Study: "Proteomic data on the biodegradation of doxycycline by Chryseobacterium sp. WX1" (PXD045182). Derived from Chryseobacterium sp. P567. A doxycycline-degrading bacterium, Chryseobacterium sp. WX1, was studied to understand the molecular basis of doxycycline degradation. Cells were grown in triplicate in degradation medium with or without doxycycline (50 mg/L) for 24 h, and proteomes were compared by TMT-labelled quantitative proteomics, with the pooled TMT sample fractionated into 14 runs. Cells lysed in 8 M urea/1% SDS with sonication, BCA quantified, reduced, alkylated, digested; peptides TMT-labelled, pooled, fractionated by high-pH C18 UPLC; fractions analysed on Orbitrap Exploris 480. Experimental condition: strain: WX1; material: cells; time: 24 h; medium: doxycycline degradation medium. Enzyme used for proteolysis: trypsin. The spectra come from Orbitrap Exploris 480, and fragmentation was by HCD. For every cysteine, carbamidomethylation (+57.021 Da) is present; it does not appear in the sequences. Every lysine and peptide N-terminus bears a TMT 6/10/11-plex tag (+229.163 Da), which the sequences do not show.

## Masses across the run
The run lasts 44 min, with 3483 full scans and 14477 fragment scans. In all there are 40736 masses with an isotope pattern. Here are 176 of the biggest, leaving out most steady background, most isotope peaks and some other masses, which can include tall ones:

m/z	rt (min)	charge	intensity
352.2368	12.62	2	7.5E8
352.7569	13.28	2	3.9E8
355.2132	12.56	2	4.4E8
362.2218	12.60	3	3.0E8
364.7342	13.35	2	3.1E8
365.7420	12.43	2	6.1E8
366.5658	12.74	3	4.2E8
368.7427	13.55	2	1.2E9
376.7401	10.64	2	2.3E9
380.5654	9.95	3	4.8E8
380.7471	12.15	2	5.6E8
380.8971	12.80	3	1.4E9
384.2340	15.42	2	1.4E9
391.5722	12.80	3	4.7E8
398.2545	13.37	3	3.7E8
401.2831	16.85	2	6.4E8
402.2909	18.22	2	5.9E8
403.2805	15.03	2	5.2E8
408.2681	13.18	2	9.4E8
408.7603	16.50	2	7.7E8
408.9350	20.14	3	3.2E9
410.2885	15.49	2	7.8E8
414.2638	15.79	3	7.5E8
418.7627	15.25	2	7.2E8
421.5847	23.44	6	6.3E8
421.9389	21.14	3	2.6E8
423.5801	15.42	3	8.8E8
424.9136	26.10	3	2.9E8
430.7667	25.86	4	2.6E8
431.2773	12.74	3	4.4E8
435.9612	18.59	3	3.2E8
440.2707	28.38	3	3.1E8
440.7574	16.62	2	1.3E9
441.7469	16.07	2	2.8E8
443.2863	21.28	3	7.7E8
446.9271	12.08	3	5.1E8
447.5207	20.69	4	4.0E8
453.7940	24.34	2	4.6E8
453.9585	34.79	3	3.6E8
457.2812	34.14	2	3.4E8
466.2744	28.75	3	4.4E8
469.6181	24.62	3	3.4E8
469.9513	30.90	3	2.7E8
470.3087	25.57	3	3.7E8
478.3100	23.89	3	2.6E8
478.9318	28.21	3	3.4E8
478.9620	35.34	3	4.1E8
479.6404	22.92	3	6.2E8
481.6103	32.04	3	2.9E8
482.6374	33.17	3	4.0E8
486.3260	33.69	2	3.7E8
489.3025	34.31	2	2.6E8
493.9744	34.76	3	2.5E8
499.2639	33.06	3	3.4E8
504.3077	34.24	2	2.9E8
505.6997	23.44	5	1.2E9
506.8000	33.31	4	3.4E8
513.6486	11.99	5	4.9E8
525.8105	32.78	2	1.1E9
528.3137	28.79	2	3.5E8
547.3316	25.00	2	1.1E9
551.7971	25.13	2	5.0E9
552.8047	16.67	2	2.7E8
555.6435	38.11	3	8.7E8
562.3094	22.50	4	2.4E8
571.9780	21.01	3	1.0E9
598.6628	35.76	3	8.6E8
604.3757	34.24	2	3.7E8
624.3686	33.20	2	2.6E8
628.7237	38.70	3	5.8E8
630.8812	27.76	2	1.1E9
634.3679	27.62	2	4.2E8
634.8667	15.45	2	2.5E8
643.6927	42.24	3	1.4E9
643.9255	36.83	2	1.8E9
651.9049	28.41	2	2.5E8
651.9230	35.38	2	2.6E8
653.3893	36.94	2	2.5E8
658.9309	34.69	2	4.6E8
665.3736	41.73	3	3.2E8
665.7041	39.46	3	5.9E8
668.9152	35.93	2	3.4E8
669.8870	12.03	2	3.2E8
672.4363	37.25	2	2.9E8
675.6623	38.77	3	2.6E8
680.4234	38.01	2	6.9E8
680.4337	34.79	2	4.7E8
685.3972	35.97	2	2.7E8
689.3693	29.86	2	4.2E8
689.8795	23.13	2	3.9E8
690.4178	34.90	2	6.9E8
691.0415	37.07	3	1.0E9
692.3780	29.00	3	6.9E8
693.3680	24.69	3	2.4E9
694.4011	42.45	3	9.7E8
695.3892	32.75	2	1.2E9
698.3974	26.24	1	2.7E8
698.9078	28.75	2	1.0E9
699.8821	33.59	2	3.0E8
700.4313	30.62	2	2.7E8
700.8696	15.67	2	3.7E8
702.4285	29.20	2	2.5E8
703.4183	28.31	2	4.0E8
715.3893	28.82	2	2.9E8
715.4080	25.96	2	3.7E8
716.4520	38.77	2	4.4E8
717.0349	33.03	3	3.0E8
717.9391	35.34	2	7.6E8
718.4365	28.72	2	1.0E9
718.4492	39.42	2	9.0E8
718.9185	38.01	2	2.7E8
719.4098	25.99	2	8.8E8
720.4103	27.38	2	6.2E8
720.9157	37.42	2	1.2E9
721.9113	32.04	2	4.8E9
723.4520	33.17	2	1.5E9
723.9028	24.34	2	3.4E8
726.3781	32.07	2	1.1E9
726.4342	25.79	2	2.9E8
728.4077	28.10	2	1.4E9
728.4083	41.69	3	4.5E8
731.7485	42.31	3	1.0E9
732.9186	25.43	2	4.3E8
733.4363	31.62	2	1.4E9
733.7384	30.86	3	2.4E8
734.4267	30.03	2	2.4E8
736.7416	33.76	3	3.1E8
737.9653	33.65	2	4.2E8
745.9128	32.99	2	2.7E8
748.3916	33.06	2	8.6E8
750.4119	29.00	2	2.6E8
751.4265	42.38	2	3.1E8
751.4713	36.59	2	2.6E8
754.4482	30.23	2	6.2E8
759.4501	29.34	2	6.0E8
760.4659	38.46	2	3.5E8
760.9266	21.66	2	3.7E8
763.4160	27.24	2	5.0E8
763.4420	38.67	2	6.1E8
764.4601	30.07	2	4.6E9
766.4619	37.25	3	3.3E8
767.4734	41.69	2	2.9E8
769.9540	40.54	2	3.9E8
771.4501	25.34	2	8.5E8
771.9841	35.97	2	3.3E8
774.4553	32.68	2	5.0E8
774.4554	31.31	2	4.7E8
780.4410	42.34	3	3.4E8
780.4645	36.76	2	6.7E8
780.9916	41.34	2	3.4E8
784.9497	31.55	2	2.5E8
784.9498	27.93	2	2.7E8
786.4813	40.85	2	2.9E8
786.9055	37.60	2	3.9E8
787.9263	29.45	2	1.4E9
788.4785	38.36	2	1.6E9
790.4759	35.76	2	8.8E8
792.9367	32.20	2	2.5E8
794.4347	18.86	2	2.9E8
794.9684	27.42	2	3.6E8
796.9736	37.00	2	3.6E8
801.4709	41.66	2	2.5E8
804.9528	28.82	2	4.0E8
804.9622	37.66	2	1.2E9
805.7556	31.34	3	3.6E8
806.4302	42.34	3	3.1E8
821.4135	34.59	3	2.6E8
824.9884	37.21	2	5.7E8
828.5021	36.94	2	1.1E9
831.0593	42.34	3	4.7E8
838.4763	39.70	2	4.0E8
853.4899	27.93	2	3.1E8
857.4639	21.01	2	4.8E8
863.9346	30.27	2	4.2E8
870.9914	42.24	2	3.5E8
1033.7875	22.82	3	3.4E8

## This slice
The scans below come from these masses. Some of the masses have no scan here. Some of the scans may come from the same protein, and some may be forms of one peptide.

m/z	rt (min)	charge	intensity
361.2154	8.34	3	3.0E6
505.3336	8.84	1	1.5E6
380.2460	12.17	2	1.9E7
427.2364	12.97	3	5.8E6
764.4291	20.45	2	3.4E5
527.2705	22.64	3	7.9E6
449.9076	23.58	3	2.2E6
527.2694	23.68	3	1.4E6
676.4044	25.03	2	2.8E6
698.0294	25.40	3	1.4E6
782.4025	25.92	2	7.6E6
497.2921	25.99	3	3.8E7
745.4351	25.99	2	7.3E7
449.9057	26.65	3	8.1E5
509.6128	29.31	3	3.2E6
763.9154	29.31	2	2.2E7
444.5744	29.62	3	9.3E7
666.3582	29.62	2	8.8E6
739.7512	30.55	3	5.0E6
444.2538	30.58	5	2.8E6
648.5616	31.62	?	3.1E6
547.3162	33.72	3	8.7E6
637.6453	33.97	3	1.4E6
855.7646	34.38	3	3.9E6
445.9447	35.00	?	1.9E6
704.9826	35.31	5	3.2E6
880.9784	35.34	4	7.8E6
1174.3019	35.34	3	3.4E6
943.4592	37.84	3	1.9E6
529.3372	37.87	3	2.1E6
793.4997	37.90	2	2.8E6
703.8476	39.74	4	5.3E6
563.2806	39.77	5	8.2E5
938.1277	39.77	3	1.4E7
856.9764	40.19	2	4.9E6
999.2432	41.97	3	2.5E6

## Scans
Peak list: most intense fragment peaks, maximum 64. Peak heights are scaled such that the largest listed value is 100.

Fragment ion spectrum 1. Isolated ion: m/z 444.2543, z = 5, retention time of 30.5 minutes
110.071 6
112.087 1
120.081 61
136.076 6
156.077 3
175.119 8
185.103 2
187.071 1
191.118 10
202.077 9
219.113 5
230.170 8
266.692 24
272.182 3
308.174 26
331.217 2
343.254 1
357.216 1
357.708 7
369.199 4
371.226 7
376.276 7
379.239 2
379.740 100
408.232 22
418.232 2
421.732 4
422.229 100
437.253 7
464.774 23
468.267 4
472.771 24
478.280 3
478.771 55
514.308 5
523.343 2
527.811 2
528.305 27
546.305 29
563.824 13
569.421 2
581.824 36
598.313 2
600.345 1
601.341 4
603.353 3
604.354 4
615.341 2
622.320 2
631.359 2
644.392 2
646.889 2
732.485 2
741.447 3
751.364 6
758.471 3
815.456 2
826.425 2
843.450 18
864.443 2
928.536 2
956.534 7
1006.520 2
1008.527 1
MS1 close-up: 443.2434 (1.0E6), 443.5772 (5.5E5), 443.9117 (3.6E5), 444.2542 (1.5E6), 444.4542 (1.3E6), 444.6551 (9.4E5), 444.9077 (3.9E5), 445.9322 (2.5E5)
Fragment assignments: 175.119 y1 +R, 266.692 y2 2+ +K, 331.217 y3 2+ +E, 758.471 y4 +P, 379.740 y4 2+, 437.253 y5 2+ +D, 472.771 y6 2+ +A, 546.305 y7 2+ +F, 581.824 y8 2+ +A, 631.359 y9 2+ +V, 615.341 b3 +RND, 308.174 b3 2+, 357.708 b4 2+ +V, 843.450 b5 +E, 422.229 b5 2+, 956.534 b6 +I, 478.771 b6 2+, 528.305 b7 2+ +V, 563.824 b8 2+ +A, 644.392 y3-NH3, 741.447 y4-NH3, 371.226 y4-NH3 2+, 598.313 b3-NH3, 826.425 b5-NH3, 815.456 a5, 928.536 a6, 187.071 AD internal, 191.118 AF-CO internal, 219.113 AF internal, 112.087 imm R-NH3, 120.081 imm F, 230.170 intact tag
Proposed sequence: RNDVEIVAFADPEKR
Assignment confidence: very strong, 99%
Protein: Gfo/Idh/MocA family oxidoreductase (EU348_10150, A0A411DME3, Chryseobacterium indologenes)

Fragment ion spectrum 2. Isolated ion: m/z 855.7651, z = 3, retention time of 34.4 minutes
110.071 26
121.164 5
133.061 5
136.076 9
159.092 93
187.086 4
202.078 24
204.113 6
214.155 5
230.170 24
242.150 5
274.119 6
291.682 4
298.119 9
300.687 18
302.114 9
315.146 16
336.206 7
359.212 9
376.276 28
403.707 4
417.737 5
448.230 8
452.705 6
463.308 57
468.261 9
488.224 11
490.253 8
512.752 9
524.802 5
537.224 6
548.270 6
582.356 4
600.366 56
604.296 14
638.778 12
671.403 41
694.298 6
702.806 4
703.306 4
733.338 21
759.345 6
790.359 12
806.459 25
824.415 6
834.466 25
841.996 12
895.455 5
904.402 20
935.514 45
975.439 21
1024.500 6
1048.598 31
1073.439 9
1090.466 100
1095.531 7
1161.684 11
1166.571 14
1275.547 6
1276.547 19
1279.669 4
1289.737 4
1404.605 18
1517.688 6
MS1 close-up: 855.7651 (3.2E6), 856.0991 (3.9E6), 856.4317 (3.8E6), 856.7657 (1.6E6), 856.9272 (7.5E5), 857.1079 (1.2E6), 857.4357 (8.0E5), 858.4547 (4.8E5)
Fragment assignments: 376.276 y1 +K, 463.308 y2 +S, 600.366 y3 +H, 300.687 y3 2+, 671.403 y4 +A, 336.206 y4 2+, 834.466 y5 +Y, 417.737 y5 2+, 935.514 y6 +T, 468.261 y6 2+, 1048.598 y7 +I, 524.802 y7 2+, 1161.684 y8 +I, 1289.737 y9 +Q, 359.212 b1 +E, 490.253 b2 +M, 604.296 b3 +N, 733.338 b4 +E, 790.359 b5 +G, 904.402 b6 +N, 975.439 b7 +A, 1090.466 b8 +D, 1276.547 b9 +W, 1404.605 b10 +Q, 1517.688 b11 +I, 582.356 y3-H2O, 291.682 y3-H2O 2+, 1073.439 b8-NH3, 214.155 QI-CO internal, 242.150 QI internal, 274.119 DW-CO internal, 302.114 DW internal, 315.146 WQ internal, 110.071 imm H, 136.076 imm Y, 159.092 imm W, 230.170 intact tag
Proposed sequence: EMNEGNADWQIITYAHSK
Assignment confidence: very strong, 99%
Protein: a variant or close relative of Dienelactone hydrolase family protein (EU348_07185, A0A411DKU0, Chryseobacterium indologenes)

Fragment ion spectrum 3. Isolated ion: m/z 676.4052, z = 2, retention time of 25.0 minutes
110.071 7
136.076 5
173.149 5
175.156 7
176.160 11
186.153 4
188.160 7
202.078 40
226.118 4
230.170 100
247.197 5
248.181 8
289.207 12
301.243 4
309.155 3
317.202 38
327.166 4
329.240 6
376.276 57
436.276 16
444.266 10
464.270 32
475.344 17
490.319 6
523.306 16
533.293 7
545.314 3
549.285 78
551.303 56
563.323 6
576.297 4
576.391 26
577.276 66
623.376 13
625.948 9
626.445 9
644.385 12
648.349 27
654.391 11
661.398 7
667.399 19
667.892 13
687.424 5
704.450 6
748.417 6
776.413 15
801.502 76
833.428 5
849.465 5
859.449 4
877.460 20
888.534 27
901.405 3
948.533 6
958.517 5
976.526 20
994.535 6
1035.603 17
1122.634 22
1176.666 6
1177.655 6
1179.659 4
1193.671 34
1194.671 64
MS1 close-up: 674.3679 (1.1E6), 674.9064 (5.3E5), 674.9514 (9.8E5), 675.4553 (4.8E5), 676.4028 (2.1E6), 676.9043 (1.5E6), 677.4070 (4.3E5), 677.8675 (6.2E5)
Fragment assignments: 376.276 y1 +K, 475.344 y2 +V, 576.391 y3 +T, 704.450 y4 +Q, 801.502 y5 +P, 888.534 y6 +S, 1035.603 y7 +F, 317.202 b1 +S, 464.270 b2 +F, 551.303 b3 +S, 648.349 b4 +P, 776.413 b5 +Q, 877.460 b6 +T, 976.526 b7 +V, 687.424 y4-NH3, 533.293 b3-H2O, 859.449 b6-H2O, 958.517 b7-H2O, 289.207 a1, 436.276 a2, 523.306 a3, 748.417 a5, 849.465 a6, 948.533 a7, 667.399 precursor-H2O 2+, 667.892 precursor-NH3 2+, 226.118 PQ internal, 309.155 PQT-H2O internal, 327.166 PQT internal, 230.170 intact tag
Proposed sequence: SFSPQTVK
Assignment confidence: very strong, 99%
Protein: Sodium:proton antiporter (EG352_15560, A0AAD0YX24, Chryseobacterium indologenes)

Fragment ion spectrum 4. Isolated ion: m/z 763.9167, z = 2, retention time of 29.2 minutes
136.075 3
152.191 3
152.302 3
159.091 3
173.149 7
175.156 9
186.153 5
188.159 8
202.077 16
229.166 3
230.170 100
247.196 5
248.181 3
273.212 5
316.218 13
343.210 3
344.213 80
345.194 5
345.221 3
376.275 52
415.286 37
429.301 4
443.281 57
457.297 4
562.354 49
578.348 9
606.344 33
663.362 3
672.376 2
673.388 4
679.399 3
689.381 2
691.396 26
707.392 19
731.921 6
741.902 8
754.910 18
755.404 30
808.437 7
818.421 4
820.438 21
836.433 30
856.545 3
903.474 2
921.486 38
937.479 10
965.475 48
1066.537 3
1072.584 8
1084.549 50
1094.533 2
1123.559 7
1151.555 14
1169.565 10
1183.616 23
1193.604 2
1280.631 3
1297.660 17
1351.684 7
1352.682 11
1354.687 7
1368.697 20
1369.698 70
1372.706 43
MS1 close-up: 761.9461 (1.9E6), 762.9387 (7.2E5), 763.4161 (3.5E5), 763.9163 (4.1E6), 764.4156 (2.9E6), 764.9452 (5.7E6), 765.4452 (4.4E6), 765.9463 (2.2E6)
Fragment assignments: 376.275 y1 +K, 562.354 y2 +W, 691.396 y3 +E, 820.438 y4 +E, 921.486 y5 +T, 1084.549 y6 +Y, 1183.616 y7 +V, 344.213 b1 +N, 443.281 b2 +V, 606.344 b3 +Y, 707.392 b4 +T, 836.433 b5 +E, 965.475 b6 +E, 1151.555 b7 +W, 673.388 y3-H2O, 903.474 y5-H2O, 1066.537 y6-H2O, 689.381 b4-H2O, 818.421 b5-H2O, 316.218 a1, 415.286 a2, 578.348 a3, 679.399 a4, 808.437 a5, 937.479 a6, 1123.559 a7, 754.910 precursor-H2O 2+, 755.404 precursor-NH3 2+, 136.075 imm Y, 159.091 imm W, 230.170 intact tag
Proposed sequence: NVYTEEWK
Assignment confidence: very strong, 99%
Protein: CusA/CzcA family heavy metal efflux RND transporter (EG352_07705, A0AAD0YVE4, Chryseobacterium indologenes)

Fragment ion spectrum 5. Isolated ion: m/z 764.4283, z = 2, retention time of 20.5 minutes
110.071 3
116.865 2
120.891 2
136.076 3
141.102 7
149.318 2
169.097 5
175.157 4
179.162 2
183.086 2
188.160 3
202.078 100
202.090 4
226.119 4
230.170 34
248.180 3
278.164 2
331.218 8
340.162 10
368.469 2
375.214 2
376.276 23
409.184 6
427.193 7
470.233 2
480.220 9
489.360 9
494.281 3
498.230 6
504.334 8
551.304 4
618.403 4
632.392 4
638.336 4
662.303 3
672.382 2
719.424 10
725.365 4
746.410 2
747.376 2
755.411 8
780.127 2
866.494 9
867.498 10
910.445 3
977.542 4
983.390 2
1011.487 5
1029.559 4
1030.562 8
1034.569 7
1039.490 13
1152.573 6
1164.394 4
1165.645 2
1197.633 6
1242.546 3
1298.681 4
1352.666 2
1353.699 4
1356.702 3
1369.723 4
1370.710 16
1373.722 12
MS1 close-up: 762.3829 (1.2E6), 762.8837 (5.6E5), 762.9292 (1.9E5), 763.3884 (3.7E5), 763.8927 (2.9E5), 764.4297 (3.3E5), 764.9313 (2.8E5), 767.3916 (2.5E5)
Fragment assignments: 376.276 y1 +K, 489.360 y2 +I, 618.403 y3 +E, 977.542 y7, 1034.569 y8 +G, 1197.633 y9 +Y, 331.218 b1 +T, 494.281 b2 +Y, 551.304 b3 +G, 638.336 b4 +S, 725.365 b5 +S, 910.445 b7 +AN, 1039.490 b8 +E, 1152.573 b9 +I, 136.076 imm Y, 230.170 intact tag
Proposed sequence: TYGSSANEIK
Assignment confidence: strong, 90%
Protein: Vgr family protein (EU348_04380, A0A411DJ85, Chryseobacterium indologenes)

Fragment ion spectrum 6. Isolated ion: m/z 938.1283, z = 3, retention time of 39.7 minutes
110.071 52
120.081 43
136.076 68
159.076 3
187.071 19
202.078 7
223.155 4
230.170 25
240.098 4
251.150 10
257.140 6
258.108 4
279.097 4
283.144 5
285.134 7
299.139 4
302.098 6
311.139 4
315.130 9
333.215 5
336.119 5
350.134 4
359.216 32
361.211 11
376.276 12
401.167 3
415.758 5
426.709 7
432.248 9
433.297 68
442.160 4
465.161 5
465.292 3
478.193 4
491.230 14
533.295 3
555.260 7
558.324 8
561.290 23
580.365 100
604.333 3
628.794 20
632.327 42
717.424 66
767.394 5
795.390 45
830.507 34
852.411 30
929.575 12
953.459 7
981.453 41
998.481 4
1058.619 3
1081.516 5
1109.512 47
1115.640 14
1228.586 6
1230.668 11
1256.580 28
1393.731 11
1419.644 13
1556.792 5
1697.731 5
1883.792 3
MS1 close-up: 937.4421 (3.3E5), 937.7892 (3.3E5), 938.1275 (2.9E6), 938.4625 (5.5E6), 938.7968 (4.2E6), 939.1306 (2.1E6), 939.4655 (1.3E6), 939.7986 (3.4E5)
Fragment assignments: 376.276 y1 +K, 433.297 y2 +G, 580.365 y3 +F, 717.424 y4 +H, 359.216 y4 2+, 830.507 y5 +L, 415.758 y5 2+, 929.575 y6 +V, 465.292 y6 2+, 1058.619 y7 +E, 1115.640 y8 +G, 558.324 y8 2+, 1230.668 y9 +D, 1393.731 y10 +Y, 1556.792 y11 +Y, 361.211 b1 +M, 432.248 b2 +A, 561.290 b3 +E, 632.327 b4 +A, 795.390 b5 +Y, 852.411 b6 +G, 981.453 b7 +E, 1109.512 b8 +Q, 1256.580 b9 +F, 1419.644 b10 +Y, 1697.731 b12 +YD, 1883.792 b14 +GE, 333.215 a1, 533.295 a3, 604.333 a4, 767.394 a5, 953.459 a7, 1081.516 a8, 1228.586 a9, 159.076 GE-CO internal, 187.071 GE internal, 223.155 LH-CO internal, 240.098 EQ-H2O internal, 251.150 LH internal, 257.140 HF-CO internal, 258.108 EQ internal, 279.097 YD internal, 283.144 FY-CO internal, 285.134 HF internal, 302.098 DGE internal, 311.139 FY internal, 315.130 GEQ internal, 336.119 YDG internal, 350.134 YGE internal, 401.167 DGEV internal, 442.160 YYD internal, 465.161 YDGE internal, 478.193 YGEQ internal, 110.071 imm H, 120.081 imm F, 136.076 imm Y, 230.170 intact tag
Proposed sequence: MAEAYGEQFYYDGEVLHFGK
Assignment confidence: very strong, 99%
Protein: Vgr family protein (EU348_04380, A0A411DJ85, Chryseobacterium indologenes)

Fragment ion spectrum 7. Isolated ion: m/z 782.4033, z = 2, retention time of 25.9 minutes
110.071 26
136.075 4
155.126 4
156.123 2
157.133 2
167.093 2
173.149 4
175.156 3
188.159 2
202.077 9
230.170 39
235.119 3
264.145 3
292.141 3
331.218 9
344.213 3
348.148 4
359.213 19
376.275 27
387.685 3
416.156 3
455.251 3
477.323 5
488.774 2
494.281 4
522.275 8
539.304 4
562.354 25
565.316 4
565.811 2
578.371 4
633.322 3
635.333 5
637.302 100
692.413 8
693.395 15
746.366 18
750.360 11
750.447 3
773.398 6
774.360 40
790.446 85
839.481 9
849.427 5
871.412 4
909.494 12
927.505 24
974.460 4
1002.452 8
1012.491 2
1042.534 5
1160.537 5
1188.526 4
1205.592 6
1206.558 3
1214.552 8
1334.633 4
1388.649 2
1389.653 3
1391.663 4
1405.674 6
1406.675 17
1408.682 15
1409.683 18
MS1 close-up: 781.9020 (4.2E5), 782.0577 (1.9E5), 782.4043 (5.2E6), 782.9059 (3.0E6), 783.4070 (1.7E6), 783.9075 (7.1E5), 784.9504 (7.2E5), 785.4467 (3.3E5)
Fragment assignments: 376.275 y1 +K, 562.354 y2 +W, 693.395 y3 +M, 790.446 y4 +P, 927.505 y5 +H, 1042.534 y6 +D, 1205.592 y7 +Y, 359.213 b1 +E, 522.275 b2 +Y, 637.302 b3 +D, 774.360 b4 +H, 387.685 b4 2+, 871.412 b5 +P, 1002.452 b6 +M, 1188.526 b7 +W, 331.218 a1, 494.281 a2, 746.366 a4, 974.460 a6, 1160.537 a7, 773.398 precursor-H2O 2+, 235.119 HP internal, 416.156 YDH internal, 110.071 imm H, 136.075 imm Y, 230.170 intact tag
Proposed sequence: EYDHPMWK
Assignment confidence: very strong, 99%
Protein: a variant or close relative of Gfo/Idh/MocA family oxidoreductase (EU348_10150, A0A411DME3, Chryseobacterium indologenes)

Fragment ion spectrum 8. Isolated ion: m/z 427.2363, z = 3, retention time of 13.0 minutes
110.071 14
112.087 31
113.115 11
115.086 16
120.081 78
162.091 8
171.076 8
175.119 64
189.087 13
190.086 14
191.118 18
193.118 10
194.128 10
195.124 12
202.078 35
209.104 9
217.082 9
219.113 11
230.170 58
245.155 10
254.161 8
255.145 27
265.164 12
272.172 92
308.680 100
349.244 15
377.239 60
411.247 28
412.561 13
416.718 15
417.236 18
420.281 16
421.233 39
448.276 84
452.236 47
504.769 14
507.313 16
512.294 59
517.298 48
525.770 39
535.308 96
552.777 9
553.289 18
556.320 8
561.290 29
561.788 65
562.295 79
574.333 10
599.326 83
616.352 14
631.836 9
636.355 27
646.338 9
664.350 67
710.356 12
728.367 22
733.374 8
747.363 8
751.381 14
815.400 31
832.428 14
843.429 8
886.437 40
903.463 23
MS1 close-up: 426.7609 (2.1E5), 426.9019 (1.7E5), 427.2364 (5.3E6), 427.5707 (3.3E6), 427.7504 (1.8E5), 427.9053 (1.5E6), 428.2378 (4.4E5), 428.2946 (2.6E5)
Fragment assignments: 175.119 y1 +R, 272.172 y2 +P, 265.164 y4 2+ +TR, 616.352 y5 +S, 308.680 y5 2+, 832.428 y7 +SE, 416.718 y7 2+, 903.463 y8 +A, 452.236 y8 2+, 377.239 b1 +F, 448.276 b2 +A, 535.308 b3 +S, 664.350 b4 +E, 751.381 b5 +S, 504.769 b7 2+ +TR, 254.161 y2-H2O, 255.145 y2-NH3, 411.247 y3-NH3, 512.294 y4-NH3, 599.326 y5-NH3, 728.367 y6-NH3, 815.400 y7-NH3, 886.437 y8-NH3, 517.298 b3-H2O, 646.338 b4-H2O, 733.374 b5-H2O, 349.244 a1, 420.281 a2, 507.313 a3, 636.355 a4, 421.233 precursor-H2O 3+, 171.076 ST-H2O internal, 189.087 ST internal, 217.082 SE internal, 112.087 imm R-NH3, 120.081 imm F, 230.170 intact tag
Proposed sequence: FASESTRPR
Assignment confidence: very strong, 99%
Protein: DNA alkylation repair protein (AOB46_06985, A0A0N0ZVE7, Chryseobacterium indologenes)

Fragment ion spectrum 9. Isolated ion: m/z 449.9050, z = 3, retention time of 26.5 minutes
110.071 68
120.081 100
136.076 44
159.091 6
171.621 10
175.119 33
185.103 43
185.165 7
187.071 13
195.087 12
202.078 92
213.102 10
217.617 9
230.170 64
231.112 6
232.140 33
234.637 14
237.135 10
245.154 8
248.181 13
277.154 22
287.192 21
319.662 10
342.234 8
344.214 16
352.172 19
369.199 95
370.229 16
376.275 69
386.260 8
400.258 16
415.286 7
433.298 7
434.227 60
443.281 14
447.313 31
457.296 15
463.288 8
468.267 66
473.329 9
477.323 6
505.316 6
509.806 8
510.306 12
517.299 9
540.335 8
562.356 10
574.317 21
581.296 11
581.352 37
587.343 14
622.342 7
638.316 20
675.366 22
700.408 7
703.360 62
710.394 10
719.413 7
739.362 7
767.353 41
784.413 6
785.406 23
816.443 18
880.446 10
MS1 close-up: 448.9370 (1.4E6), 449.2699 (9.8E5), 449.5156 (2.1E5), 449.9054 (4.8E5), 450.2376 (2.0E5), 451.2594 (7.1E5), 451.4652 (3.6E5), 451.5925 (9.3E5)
Fragment assignments: 175.119 y1 +R, 232.140 y2 +G, 369.199 y3 +H, 185.103 y3 2+, 468.267 y4 +V, 234.637 y4 2+, 581.352 y5 +L, 710.394 y6 +E, 287.192 b1 +G, 434.227 b2 +M(+15.99), 581.296 b3 +F, 638.316 b4 +G, 767.353 b5 +E, 880.446 b6 +L, 352.172 y3-NH3, 370.229 b2-CH4SO, 517.299 b3-CH4SO, 574.317 b4-CH4SO, 703.360 b5-CH4SO, 816.443 b6-CH4SO, 739.362 a5, 187.071 GE internal, 195.087 HG internal, 237.135 VH internal, 110.071 imm H, 120.081 imm F, 230.170 intact tag
Proposed sequence: GM(+15.99)FGELVHGR
Assignment confidence: very strong, 99%
Protein: Gfo/Idh/MocA family oxidoreductase (EU348_10150, A0A411DME3, Chryseobacterium indologenes)

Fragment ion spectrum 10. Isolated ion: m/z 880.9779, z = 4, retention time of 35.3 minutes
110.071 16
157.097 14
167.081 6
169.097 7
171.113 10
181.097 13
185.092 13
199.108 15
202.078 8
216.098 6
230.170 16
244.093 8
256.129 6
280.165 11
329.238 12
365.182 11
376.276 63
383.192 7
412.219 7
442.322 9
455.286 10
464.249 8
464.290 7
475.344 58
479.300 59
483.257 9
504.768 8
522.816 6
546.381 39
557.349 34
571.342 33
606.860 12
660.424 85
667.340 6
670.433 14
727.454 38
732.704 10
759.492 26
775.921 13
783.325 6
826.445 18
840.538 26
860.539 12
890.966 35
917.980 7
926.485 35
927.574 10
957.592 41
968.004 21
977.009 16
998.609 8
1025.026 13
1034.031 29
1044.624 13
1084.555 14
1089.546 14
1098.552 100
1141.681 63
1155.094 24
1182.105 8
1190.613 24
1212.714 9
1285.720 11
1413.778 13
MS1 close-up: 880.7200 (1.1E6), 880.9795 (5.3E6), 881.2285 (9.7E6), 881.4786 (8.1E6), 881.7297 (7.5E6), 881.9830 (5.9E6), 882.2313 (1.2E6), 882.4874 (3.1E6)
Fragment assignments: 376.276 y1 +K, 475.344 y2 +V, 546.381 y3 +A, 660.424 y4 +N, 759.492 y5 +V, 860.539 y6 +T, 957.592 y7 +P, 479.300 y7 2+, 1044.624 y8 +S, 522.816 y8 2+, 1141.681 y9 +P, 571.342 y9 2+, 1212.714 y10 +A, 606.860 y10 2+, 329.238 b1 +V, 442.322 b2 +I, 557.349 b3 +D, 670.433 b4 +L, 727.454 b5 +G, 840.538 b6 +L, 927.574 b7 +S, 998.609 b8 +A, 1034.031 b18 2+, 1098.552 b19 2+ +E, 732.704 b19 3+, 1155.094 b20 2+ +I, 1190.613 b21 2+ +A, 968.004 b17-NH3 2+, 1025.026 b18-H2O 2+, 1089.546 b19-H2O 2+, 1182.105 b21-NH3 2+, 157.097 PS-CO internal, 167.081 PS-H2O internal, 169.097 AP internal, 171.113 LG internal, 181.097 PT-H2O internal, 185.092 PS internal, 199.108 PT internal, 216.098 SAG internal, 256.129 APS internal, 383.192 PSPT internal, 412.219 PTVN internal, 483.257 PTVNA internal, 110.071 imm H, 230.170 intact tag
Proposed sequence: VIDLGLSAGAER(+0.98)HTEATN(+0.98)EIAPSPTVNAVK
Assignment confidence: very strong, 99%
Protein: a variant or close relative of TolC family protein (EU348_05805, A0A411DK44, Chryseobacterium indologenes)

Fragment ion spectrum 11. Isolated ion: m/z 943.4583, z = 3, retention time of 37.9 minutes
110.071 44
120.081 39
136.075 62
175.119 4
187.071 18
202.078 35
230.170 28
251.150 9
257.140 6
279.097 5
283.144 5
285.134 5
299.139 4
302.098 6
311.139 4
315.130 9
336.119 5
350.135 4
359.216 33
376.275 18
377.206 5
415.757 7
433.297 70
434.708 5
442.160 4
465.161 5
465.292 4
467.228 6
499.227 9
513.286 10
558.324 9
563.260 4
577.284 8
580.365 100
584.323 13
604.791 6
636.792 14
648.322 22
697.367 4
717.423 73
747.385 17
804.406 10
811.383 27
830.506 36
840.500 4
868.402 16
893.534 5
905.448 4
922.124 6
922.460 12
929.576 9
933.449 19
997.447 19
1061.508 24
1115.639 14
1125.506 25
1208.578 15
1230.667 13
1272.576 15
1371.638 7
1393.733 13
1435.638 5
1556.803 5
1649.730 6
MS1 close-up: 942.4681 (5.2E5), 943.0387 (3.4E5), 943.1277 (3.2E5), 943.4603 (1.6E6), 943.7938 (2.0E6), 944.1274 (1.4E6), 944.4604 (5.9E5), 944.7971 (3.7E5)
Relative to scan 6, this peptide measures about 15.99 Da heavier. The peaks in common include that scan's y5 2+, y6, y6 2+, y8, y8 2+, y9, y10 and y11. Shifted by that mass: scan 6's b1 to 377.206, b3 to 577.284, b4 to 648.322, b5 to 811.383, b6 to 868.402.
Fragment assignments: 376.275 y1 +K, 433.297 y2 +G, 580.365 y3 +F, 717.423 y4 +H, 359.216 y4 2+, 830.506 y5 +L, 415.757 y5 2+, 929.576 y6 +V, 465.292 y6 2+, 1115.639 y8 +GE, 558.324 y8 2+, 1230.667 y9 +D, 1393.733 y10 +Y, 697.367 y10 2+, 1556.803 y11 +Y, 377.206 b1 +M(+15.99), 577.284 b3 +AE, 648.322 b4 +A, 811.383 b5 +Y, 868.402 b6 +G, 997.447 b7 +E, 1125.506 b8 +Q, 1272.576 b9 +F, 1435.638 b10 +Y, 513.286 b3-CH4SO, 584.323 b4-CH4SO, 747.385 b5-CH4SO, 804.406 b6-CH4SO, 933.449 b7-CH4SO, 1061.508 b8-CH4SO, 1208.578 b9-CH4SO, 1371.638 b10-CH4SO, 1649.730 b12-CH4SO, 922.124 precursor-CH4SO 3+, 187.071 GE internal, 251.150 LH internal, 257.140 HF-CO internal, 279.097 YD internal, 283.144 FY-CO internal, 285.134 HF internal, 302.098 DGE internal, 311.139 FY internal, 315.130 GEQ internal, 336.119 YDG internal, 350.135 YGE internal, 442.160 YYD internal, 465.161 YDGE internal, 110.071 imm H, 120.081 imm F, 136.075 imm Y, 230.170 intact tag, 922.460 precursor-CH4SO 3+ iso1
Proposed sequence: M(+15.99)AEAYGEQFYYDGEVLHFGK
Assignment confidence: very strong, 99%
Protein: Vgr family protein (EU348_04380, A0A411DJ85, Chryseobacterium indologenes)

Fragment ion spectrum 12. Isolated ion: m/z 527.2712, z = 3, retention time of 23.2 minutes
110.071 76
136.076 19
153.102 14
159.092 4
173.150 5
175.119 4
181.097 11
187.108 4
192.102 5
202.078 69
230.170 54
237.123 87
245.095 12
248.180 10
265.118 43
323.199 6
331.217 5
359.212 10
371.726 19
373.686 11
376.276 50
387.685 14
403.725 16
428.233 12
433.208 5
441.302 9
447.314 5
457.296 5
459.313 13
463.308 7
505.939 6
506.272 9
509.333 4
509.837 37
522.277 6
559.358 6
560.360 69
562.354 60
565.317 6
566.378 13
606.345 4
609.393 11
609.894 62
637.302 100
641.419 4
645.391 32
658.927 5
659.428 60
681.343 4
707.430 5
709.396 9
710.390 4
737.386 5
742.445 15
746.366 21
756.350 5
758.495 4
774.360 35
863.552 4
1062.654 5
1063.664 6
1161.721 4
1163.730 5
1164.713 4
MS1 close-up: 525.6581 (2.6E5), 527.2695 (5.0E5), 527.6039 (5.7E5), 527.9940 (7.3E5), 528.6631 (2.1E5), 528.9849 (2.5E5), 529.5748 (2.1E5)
Relative to scan 7, the neutral mass is about 16.00 Da heavier. The peaks in common include that scan's b1, b2, b3, b4, b4 2+, y1 and y2. Moved by the same mass: that scan's y3 to 709.396.
Fragment assignments: 376.276 y1 +K, 562.354 y2 +W, 709.396 y3 +M(+15.99), 403.725 y4 2+ +P, 359.212 b1 +E, 522.277 b2 +Y, 637.302 b3 +D, 774.360 b4 +H, 387.685 b4 2+, 645.391 y3-CH4SO, 742.445 y4-CH4SO, 371.726 y4-CH4SO 2+, 756.350 b4-H2O, 331.217 a1, 746.366 a4, 505.939 precursor-CH4SO 3+, 110.071 imm H, 136.076 imm Y, 159.092 imm W, 230.170 intact tag, 506.272 precursor-CH4SO 3+ iso1
Proposed sequence: EYDHPM(+15.99)WK
Assignment confidence: very strong, 99%
Protein: a variant or close relative of Gfo/Idh/MocA family oxidoreductase (EU348_10150, A0A411DME3, Chryseobacterium indologenes)

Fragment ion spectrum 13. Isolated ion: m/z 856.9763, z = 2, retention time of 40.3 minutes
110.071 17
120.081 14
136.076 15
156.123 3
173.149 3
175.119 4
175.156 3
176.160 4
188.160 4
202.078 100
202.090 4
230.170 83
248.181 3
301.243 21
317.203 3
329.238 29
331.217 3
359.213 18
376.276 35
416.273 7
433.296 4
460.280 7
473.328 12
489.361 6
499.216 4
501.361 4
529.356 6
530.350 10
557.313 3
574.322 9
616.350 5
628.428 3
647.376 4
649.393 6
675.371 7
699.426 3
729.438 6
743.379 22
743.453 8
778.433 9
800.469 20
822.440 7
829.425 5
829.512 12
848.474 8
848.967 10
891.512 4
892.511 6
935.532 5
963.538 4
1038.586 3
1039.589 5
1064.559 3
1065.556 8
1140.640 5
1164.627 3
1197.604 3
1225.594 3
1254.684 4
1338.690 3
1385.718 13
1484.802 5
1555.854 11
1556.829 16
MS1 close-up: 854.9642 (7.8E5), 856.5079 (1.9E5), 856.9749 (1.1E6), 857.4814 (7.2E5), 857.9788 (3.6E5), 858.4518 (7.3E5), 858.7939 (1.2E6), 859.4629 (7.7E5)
Fragment assignments: 376.276 y1 +K, 489.361 y2 +I, 649.393 y3 +C, 778.433 y4 +E, 891.512 y5 +I, 1038.586 y6 +F, 329.238 b1 +V, 460.280 b2 +M, 574.322 b3 +N, 675.371 b4 +T, 822.440 b5 +F, 935.532 b6 +I, 1064.559 b7 +E, 301.243 a1, 647.376 a4, 848.474 precursor-NH3 2+, 120.081 imm F, 230.170 intact tag
Proposed sequence: VMNTFIECIK
Assignment confidence: very strong, 99%
Protein: Gfo/Idh/MocA family oxidoreductase (EU348_10150, A0A411DME3, Chryseobacterium indologenes)

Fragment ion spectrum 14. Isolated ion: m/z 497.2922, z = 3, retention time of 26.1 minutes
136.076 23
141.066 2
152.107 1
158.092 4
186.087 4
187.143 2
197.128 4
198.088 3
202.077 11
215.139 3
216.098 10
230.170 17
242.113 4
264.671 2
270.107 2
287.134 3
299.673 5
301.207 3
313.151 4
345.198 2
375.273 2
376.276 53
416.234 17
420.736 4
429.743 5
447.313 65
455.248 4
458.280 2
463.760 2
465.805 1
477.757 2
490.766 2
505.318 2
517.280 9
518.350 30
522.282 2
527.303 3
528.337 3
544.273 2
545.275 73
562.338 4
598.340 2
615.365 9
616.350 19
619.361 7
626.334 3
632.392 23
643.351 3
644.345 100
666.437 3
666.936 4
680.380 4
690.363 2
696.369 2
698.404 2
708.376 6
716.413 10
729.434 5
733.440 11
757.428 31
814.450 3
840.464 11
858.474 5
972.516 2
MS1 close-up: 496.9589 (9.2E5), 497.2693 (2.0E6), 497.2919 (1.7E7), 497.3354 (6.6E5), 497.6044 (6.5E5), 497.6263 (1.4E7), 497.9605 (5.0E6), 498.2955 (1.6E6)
Fragment assignments: 376.276 y1 +K, 447.313 y2 +A, 518.350 y3 +A, 632.392 y4 +N, 733.440 y5 +T, 301.207 b1 +A, 416.234 b2 +D, 545.275 b3 +E, 644.345 b4 +V, 757.428 b5 +L, 858.474 b6 +T, 972.516 b7 +N, 615.365 y4-NH3, 716.413 y5-NH3, 626.334 b4-H2O, 840.464 b6-H2O, 517.280 a3, 616.350 a4, 729.434 a5, 158.092 NA-CO internal, 186.087 NA internal, 187.143 LT-CO internal, 197.128 LT-H2O internal, 198.088 TN-H2O internal, 215.139 LT internal, 216.098 TN internal, 287.134 TNA internal, 230.170 intact tag
Proposed sequence: ADEVLTNAAK
Assignment confidence: very strong, 99%
Protein: Cell division protein FtsZ (ftsZ, A0A411DSA1, Chryseobacterium indologenes)

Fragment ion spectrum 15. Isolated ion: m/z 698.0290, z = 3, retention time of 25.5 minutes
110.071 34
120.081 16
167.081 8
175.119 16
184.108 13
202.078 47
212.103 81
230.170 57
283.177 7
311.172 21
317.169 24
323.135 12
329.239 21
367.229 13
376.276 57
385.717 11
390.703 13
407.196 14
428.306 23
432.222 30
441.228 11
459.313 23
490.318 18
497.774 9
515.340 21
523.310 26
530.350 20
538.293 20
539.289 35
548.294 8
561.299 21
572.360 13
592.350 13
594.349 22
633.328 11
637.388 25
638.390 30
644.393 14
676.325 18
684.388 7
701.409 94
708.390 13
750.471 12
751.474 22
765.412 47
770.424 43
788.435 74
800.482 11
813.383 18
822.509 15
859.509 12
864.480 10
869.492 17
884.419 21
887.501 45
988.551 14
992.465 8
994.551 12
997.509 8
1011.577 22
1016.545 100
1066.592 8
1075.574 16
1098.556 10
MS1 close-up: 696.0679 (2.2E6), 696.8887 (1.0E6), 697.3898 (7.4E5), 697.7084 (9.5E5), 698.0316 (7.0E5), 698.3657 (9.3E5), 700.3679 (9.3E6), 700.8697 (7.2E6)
Fragment assignments: 175.119 y1 +R, 561.299 y5, 676.325 y6 +D, 813.383 y7 +H, 407.196 y7 2+, 884.419 y8 +A, 997.509 y9 +L, 1098.556 y10 +T, 367.229 b1 +H, 633.328 b3 +HE, 317.169 b3 2+, 390.703 b4 2+ +F, 441.228 b5 2+ +T, 497.774 b6 2+ +L, 548.294 b7 2+ +T, 432.222 b5-H2O 2+, 539.289 b7-H2O 2+, 110.071 imm H, 120.081 imm F, 230.170 intact tag
Proposed sequence: HHEFTLTLAHDTLGDR
Assignment confidence: very strong, 99%
Protein: Vgr family protein (EU348_04380, A0A411DJ85, Chryseobacterium indologenes)

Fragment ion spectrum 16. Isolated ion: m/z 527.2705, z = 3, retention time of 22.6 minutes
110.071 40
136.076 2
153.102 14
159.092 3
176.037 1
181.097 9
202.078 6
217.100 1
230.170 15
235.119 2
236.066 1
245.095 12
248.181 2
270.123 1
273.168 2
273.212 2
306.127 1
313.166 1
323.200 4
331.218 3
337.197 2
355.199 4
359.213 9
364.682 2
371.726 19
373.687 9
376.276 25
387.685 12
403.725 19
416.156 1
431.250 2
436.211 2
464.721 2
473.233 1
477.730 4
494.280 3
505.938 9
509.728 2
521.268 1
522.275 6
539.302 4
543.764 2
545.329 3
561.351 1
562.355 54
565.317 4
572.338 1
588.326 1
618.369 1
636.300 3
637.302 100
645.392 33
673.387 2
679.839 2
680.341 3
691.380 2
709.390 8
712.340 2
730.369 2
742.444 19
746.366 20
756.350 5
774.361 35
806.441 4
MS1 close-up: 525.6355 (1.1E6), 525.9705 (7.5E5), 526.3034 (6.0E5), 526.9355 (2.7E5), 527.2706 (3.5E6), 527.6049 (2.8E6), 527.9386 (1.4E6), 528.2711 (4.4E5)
Same precursor as scan 12. Shared peaks include that scan's b2, b3, b4, b4 2+, y1, y2, y3 and y4 2+.
Fragment assignments: 376.276 y1 +K, 562.355 y2 +W, 709.390 y3 +M(+15.99), 355.199 y3 2+, 806.441 y4 +P, 403.725 y4 2+, 359.213 b1 +E, 522.275 b2 +Y, 637.302 b3 +D, 774.361 b4 +H, 387.685 b4 2+, 436.211 b5 2+ +P, 509.728 b6 2+ +M(+15.99), 545.329 y2-NH3, 273.168 y2-NH3 2+, 645.392 y3-CH4SO, 691.380 y3-H2O, 323.200 y3-CH4SO 2+, 742.444 y4-CH4SO, 371.726 y4-CH4SO 2+, 756.350 b4-H2O, 331.218 a1, 494.280 a2, 746.366 a4, 505.938 precursor-CH4SO 3+, 521.268 precursor-H2O 3+, 217.100 PM(+15.99)-CO internal, 235.119 HP internal, 245.095 PM(+15.99) internal, 416.156 YDH internal, 110.071 imm H, 136.076 imm Y, 159.092 imm W, 230.170 intact tag
Proposed sequence: EYDHPM(+15.99)WK
Assignment confidence: very strong, 99%
Protein: a variant or close relative of Gfo/Idh/MocA family oxidoreductase (EU348_10150, A0A411DME3, Chryseobacterium indologenes)

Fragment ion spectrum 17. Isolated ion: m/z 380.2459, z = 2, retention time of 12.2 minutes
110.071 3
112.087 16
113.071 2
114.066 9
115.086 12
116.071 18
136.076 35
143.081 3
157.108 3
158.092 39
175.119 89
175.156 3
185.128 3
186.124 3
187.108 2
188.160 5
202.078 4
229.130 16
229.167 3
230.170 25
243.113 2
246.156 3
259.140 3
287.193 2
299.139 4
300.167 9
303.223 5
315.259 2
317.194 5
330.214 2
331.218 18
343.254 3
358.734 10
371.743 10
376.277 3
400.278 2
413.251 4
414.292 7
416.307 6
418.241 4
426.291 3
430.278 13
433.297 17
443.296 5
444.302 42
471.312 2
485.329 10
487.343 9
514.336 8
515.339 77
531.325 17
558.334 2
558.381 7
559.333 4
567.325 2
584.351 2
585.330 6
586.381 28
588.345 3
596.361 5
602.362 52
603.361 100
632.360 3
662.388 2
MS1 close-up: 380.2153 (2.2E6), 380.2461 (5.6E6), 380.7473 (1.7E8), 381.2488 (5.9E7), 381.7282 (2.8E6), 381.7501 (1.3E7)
Fragment assignments: no ion series assigned
Proposed sequence: no confident match

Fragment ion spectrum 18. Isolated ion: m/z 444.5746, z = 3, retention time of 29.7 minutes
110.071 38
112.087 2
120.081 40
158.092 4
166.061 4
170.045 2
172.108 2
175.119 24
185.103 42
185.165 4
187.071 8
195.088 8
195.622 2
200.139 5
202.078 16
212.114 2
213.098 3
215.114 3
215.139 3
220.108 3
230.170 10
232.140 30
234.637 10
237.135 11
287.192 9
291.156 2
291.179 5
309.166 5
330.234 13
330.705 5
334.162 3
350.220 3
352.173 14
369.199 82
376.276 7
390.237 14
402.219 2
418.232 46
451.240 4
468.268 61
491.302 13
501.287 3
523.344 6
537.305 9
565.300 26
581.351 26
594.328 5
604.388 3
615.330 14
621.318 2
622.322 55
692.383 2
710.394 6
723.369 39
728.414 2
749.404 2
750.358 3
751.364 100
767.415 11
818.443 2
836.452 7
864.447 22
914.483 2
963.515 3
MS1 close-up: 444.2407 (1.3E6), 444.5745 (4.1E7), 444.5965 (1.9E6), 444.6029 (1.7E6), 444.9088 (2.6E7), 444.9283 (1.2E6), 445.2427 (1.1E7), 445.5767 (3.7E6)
Against scan 9, the neutral mass is about 15.99 Da lighter. Recurring here: scan 9's y1, y2, y3, y3 2+, y4, y4 2+, y5 and y6. Shifted by that mass: scan 9's b2 to 418.232, b3 to 565.300, b4 to 622.322, b5 to 751.364, b6 to 864.447.
Fragment assignments: 175.119 y1 +R, 232.140 y2 +G, 369.199 y3 +H, 185.103 y3 2+, 468.268 y4 +V, 234.637 y4 2+, 581.351 y5 +L, 291.179 y5 2+, 710.394 y6 +E, 767.415 y7 +G, 914.483 y8 +F, 287.192 b1 +G, 418.232 b2 +M, 565.300 b3 +F, 622.322 b4 +G, 751.364 b5 +E, 864.447 b6 +L, 963.515 b7 +V, 158.092 y1-NH3, 215.114 y2-NH3, 352.173 y3-NH3, 451.240 y4-NH3, 692.383 y6-H2O, 749.404 y7-H2O, 390.237 a2, 537.305 a3, 594.328 a4, 723.369 a5, 836.452 a6, 187.071 GE internal, 195.088 HG internal, 237.135 VH internal, 350.220 LVH internal, 110.071 imm H, 112.087 imm R-NH3, 120.081 imm F, 230.170 intact tag
Proposed sequence: GMFGELVHGR
Assignment confidence: very strong, 99%
Protein: Gfo/Idh/MocA family oxidoreductase (EU348_10150, A0A411DME3, Chryseobacterium indologenes)

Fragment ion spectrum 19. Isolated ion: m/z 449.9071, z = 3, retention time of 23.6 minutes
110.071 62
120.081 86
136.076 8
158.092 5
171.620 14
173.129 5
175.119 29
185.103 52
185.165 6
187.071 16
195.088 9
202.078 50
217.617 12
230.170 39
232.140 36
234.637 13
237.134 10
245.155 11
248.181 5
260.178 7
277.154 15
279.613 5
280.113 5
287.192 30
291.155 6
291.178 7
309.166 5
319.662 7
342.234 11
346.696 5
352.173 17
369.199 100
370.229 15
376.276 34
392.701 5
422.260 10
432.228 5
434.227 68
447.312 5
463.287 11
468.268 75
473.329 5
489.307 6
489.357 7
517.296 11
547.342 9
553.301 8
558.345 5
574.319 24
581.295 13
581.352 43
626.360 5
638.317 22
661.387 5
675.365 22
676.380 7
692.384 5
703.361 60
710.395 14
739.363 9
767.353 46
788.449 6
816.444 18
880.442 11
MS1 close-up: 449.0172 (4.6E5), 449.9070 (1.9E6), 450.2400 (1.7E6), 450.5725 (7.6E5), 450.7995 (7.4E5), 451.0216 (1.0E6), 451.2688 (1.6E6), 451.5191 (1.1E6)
Same precursor as scan 9, but 3 min earlier. Shared peaks include that scan's y1, y2, y3, y3 2+, y4, y4 2+, y5 and y6.
Fragment assignments: 175.119 y1 +R, 232.140 y2 +G, 369.199 y3 +H, 185.103 y3 2+, 468.268 y4 +V, 234.637 y4 2+, 581.352 y5 +L, 291.178 y5 2+, 710.395 y6 +E, 287.192 b1 +G, 434.227 b2 +M(+15.99), 581.295 b3 +F, 638.317 b4 +G, 767.353 b5 +E, 880.442 b6 +L, 158.092 y1-NH3, 352.173 y3-NH3, 692.384 y6-H2O, 346.696 y6-H2O 2+, 370.229 b2-CH4SO, 517.296 b3-CH4SO, 574.319 b4-CH4SO, 703.361 b5-CH4SO, 816.444 b6-CH4SO, 553.301 a3, 739.363 a5, 187.071 GE internal, 195.088 HG internal, 237.134 VH internal, 110.071 imm H, 120.081 imm F, 230.170 intact tag
Proposed sequence: GM(+15.99)FGELVHGR
Assignment confidence: very strong, 99%
Protein: Gfo/Idh/MocA family oxidoreductase (EU348_10150, A0A411DME3, Chryseobacterium indologenes)

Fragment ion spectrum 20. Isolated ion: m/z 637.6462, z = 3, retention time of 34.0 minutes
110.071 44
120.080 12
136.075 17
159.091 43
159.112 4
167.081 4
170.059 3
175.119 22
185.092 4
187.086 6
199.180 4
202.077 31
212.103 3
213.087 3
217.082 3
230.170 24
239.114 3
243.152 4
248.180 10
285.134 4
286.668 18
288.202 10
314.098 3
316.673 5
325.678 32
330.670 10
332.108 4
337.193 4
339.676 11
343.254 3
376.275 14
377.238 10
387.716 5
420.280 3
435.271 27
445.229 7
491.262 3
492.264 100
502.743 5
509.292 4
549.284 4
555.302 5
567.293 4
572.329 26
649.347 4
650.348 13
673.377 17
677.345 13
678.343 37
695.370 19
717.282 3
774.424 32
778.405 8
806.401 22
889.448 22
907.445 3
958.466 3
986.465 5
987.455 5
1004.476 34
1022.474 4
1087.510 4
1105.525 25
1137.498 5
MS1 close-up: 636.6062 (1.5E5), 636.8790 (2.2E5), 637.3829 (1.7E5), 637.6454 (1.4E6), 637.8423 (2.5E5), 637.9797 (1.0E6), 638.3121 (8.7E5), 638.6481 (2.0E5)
Fragment assignments: 175.119 y1 +R, 288.202 y2 +I, 435.271 y3 +F, 572.329 y4 +H, 286.668 y4 2+, 673.377 y5 +T, 337.193 y5 2+, 774.424 y6 +T, 387.716 y6 2+, 889.448 y7 +D, 445.229 y7 2+, 1004.476 y8 +N(+0.98), 502.743 y8 2+, 1105.525 y9 +T, 377.238 b1 +F, 492.264 b2 +D, 678.343 b3 +W, 806.401 b4 +Q, 907.445 b5 +T, 1022.474 b6 +N(+0.98), 1137.498 b7 +D, 555.302 y4-NH3, 986.465 y8-H2O, 987.455 y8-NH3, 1087.510 y9-H2O, 650.348 a3, 778.405 a4, 217.082 TN(+0.98) internal, 239.114 TH internal, 285.134 HF internal, 314.098 TN(+0.98)D-H2O internal, 332.108 TN(+0.98)D internal, 110.071 imm H, 120.080 imm F, 159.091 imm W, 230.170 intact tag
Proposed sequence: FDWQTN(+0.98)DTTHFIR
Assignment confidence: very strong, 99%
Protein: Vgr family protein (EU348_04380, A0A411DJ85, Chryseobacterium indologenes)

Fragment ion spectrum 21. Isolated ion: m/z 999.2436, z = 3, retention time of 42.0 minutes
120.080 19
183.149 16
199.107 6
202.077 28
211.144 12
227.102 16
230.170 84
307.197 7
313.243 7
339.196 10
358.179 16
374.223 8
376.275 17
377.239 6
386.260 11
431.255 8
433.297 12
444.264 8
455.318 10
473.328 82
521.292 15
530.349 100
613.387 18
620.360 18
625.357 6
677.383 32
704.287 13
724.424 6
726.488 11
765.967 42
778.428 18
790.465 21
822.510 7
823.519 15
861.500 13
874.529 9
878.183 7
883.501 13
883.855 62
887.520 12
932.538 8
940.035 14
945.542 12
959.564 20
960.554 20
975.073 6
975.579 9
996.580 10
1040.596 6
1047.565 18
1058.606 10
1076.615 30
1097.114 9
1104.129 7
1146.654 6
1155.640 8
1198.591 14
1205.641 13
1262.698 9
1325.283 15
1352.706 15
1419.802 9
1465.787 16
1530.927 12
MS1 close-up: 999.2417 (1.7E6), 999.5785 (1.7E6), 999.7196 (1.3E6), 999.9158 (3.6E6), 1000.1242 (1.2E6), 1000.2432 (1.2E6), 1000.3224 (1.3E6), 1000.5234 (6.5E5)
Fragment assignments: 376.275 y1 +K, 473.328 y2 +P, 1076.615 y7, 1530.927 y9 +PK, 765.967 y9 2+, 822.510 y10 2+ +L, 975.073 y13 2+ +TGF, 374.223 b2 +GS, 521.292 b3 +F, 620.360 b4 +V, 677.383 b5 +G, 790.465 b6 +I, 861.500 b7 +A, 932.538 b8 +A, 1047.565 b9 +D, 1205.641 b11 +TG, 1352.706 b12 +F, 1465.787 b13 +L, 960.554 b15 2+ +PK, 455.318 y2-H2O, 1058.606 y7-H2O, 120.080 imm F, 230.170 intact tag, 975.579 y13 2+ iso1
Proposed sequence: GSFVGIAADTGFLPKPEYTIPK
Assignment confidence: very strong, 99%
Protein: Vgr family protein (EU348_04380, A0A411DJ85, Chryseobacterium indologenes)

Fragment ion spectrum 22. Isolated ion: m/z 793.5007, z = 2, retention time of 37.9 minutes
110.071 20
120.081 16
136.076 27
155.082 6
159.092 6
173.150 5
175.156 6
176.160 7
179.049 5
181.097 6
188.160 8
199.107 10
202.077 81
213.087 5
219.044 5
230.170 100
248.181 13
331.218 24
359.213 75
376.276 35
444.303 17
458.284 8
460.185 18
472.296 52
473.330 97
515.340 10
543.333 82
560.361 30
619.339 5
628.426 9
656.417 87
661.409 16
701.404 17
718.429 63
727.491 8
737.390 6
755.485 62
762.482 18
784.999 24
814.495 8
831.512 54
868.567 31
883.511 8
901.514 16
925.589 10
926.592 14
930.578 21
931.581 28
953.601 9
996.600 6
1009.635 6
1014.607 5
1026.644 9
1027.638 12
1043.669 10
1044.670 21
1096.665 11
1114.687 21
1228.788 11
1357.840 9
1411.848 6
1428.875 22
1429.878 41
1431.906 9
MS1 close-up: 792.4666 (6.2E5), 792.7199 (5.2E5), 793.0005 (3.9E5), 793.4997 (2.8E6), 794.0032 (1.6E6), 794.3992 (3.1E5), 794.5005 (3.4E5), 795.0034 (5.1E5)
Fragment assignments: 376.276 y1 +K, 473.330 y2 +P, 560.361 y3 +S, 661.409 y4 +T, 718.429 y5 +G, 831.512 y6 +L, 930.578 y7 +V, 1043.669 y8 +L, 359.213 b1 +E, 472.296 b2 +I, 543.333 b3 +A, 656.417 b4 +L, 755.485 b5 +V, 868.567 b6 +L, 925.589 b7 +G, 1026.644 b8 +T, 701.404 y5-NH3, 331.218 a1, 444.303 a2, 515.340 a3, 628.426 a4, 727.491 a5, 230.170 intact tag
Proposed sequence: EIALVLGTSPK
Assignment confidence: very strong, 99%
Protein: SanA protein (EU348_22000, A0A411DTR2, Chryseobacterium indologenes)

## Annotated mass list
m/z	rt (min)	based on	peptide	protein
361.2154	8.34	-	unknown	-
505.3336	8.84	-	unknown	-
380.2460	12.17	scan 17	unknown	-
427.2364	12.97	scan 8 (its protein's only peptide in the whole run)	FASESTRPR	DNA alkylation repair protein (A0A0N0ZVE7) (rests on one peptide)
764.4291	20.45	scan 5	TYGSSANEIK	Vgr family protein (A0A411DJ85)
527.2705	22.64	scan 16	EYDHPM(+15.99)WK	a variant or close relative of Gfo/Idh/MocA family oxidoreductase (A0A411DME3)
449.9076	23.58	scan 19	GM(+15.99)FGELVHGR	Gfo/Idh/MocA family oxidoreductase (A0A411DME3)
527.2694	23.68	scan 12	EYDHPM(+15.99)WK	a variant or close relative of Gfo/Idh/MocA family oxidoreductase (A0A411DME3)
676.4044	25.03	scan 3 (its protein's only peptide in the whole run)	SFSPQTVK	Sodium:proton antiporter (A0AAD0YX24) (rests on one peptide)
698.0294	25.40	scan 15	HHEFTLTLAHDTLGDR	Vgr family protein (A0A411DJ85)
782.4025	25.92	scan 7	EYDHPMWK	a variant or close relative of Gfo/Idh/MocA family oxidoreductase (A0A411DME3)
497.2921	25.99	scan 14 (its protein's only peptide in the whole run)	ADEVLTNAAK	ftsZ (rests on one peptide)
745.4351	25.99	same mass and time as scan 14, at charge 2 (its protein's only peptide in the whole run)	ADEVLTNAAK	ftsZ (rests on one peptide)
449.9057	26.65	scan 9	GM(+15.99)FGELVHGR	Gfo/Idh/MocA family oxidoreductase (A0A411DME3)
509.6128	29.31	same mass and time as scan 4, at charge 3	NVYTEEWK	CusA/CzcA family heavy metal efflux RND transporter (A0AAD0YVE4)
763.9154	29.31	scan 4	NVYTEEWK	CusA/CzcA family heavy metal efflux RND transporter (A0AAD0YVE4)
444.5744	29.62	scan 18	GMFGELVHGR	Gfo/Idh/MocA family oxidoreductase (A0A411DME3)
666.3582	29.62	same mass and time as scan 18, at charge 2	GMFGELVHGR	Gfo/Idh/MocA family oxidoreductase (A0A411DME3)
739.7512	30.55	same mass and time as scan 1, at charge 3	RNDVEIVAFADPEKR	Gfo/Idh/MocA family oxidoreductase (A0A411DME3)
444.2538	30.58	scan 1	RNDVEIVAFADPEKR	Gfo/Idh/MocA family oxidoreductase (A0A411DME3)
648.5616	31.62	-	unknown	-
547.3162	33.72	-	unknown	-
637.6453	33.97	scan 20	FDWQTN(+0.98)DTTHFIR	Vgr family protein (A0A411DJ85)
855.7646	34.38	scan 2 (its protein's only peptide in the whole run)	EMNEGNADWQIITYAHSK	a variant or close relative of Dienelactone hydrolase family protein (A0A411DKU0) (rests on one peptide)
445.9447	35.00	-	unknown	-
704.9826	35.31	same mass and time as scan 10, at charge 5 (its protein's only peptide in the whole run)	VIDLGLSAGAER(+0.98)HTEATN(+0.98)EIAPSPTVNAVK	a variant or close relative of TolC family protein (A0A411DK44) (rests on one peptide)
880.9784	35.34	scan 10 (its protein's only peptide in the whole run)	VIDLGLSAGAER(+0.98)HTEATN(+0.98)EIAPSPTVNAVK	a variant or close relative of TolC family protein (A0A411DK44) (rests on one peptide)
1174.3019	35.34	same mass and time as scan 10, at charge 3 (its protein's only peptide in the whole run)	VIDLGLSAGAER(+0.98)HTEATN(+0.98)EIAPSPTVNAVK	a variant or close relative of TolC family protein (A0A411DK44) (rests on one peptide)
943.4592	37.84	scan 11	M(+15.99)AEAYGEQFYYDGEVLHFGK	Vgr family protein (A0A411DJ85)
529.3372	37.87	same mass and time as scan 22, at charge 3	EIALVLGTSPK	SanA protein (A0A411DTR2)
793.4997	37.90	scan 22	EIALVLGTSPK	SanA protein (A0A411DTR2)
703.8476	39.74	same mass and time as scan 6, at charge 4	MAEAYGEQFYYDGEVLHFGK	Vgr family protein (A0A411DJ85)
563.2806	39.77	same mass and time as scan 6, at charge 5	MAEAYGEQFYYDGEVLHFGK	Vgr family protein (A0A411DJ85)
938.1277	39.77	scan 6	MAEAYGEQFYYDGEVLHFGK	Vgr family protein (A0A411DJ85)
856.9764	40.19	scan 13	VMNTFIECIK	Gfo/Idh/MocA family oxidoreductase (A0A411DME3)
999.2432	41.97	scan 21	GSFVGIAADTGFLPKPEYTIPK	Vgr family protein (A0A411DJ85)

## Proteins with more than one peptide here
- Scans 1, 7, 9, 12, 13, 16, 18 and 19: 4 peptides of Gfo/Idh/MocA family oxidoreductase (EU348_10150, A0A411DME3, Chryseobacterium indologenes) or of its close relatives.
- Scans 5, 6, 11, 15, 20 and 21: 5 peptides of Vgr family protein (EU348_04380, A0A411DJ85, Chryseobacterium indologenes). These scans cover residues 60-75, 201-220, 231-240, 374-395 and 419-431 of its 643 residues.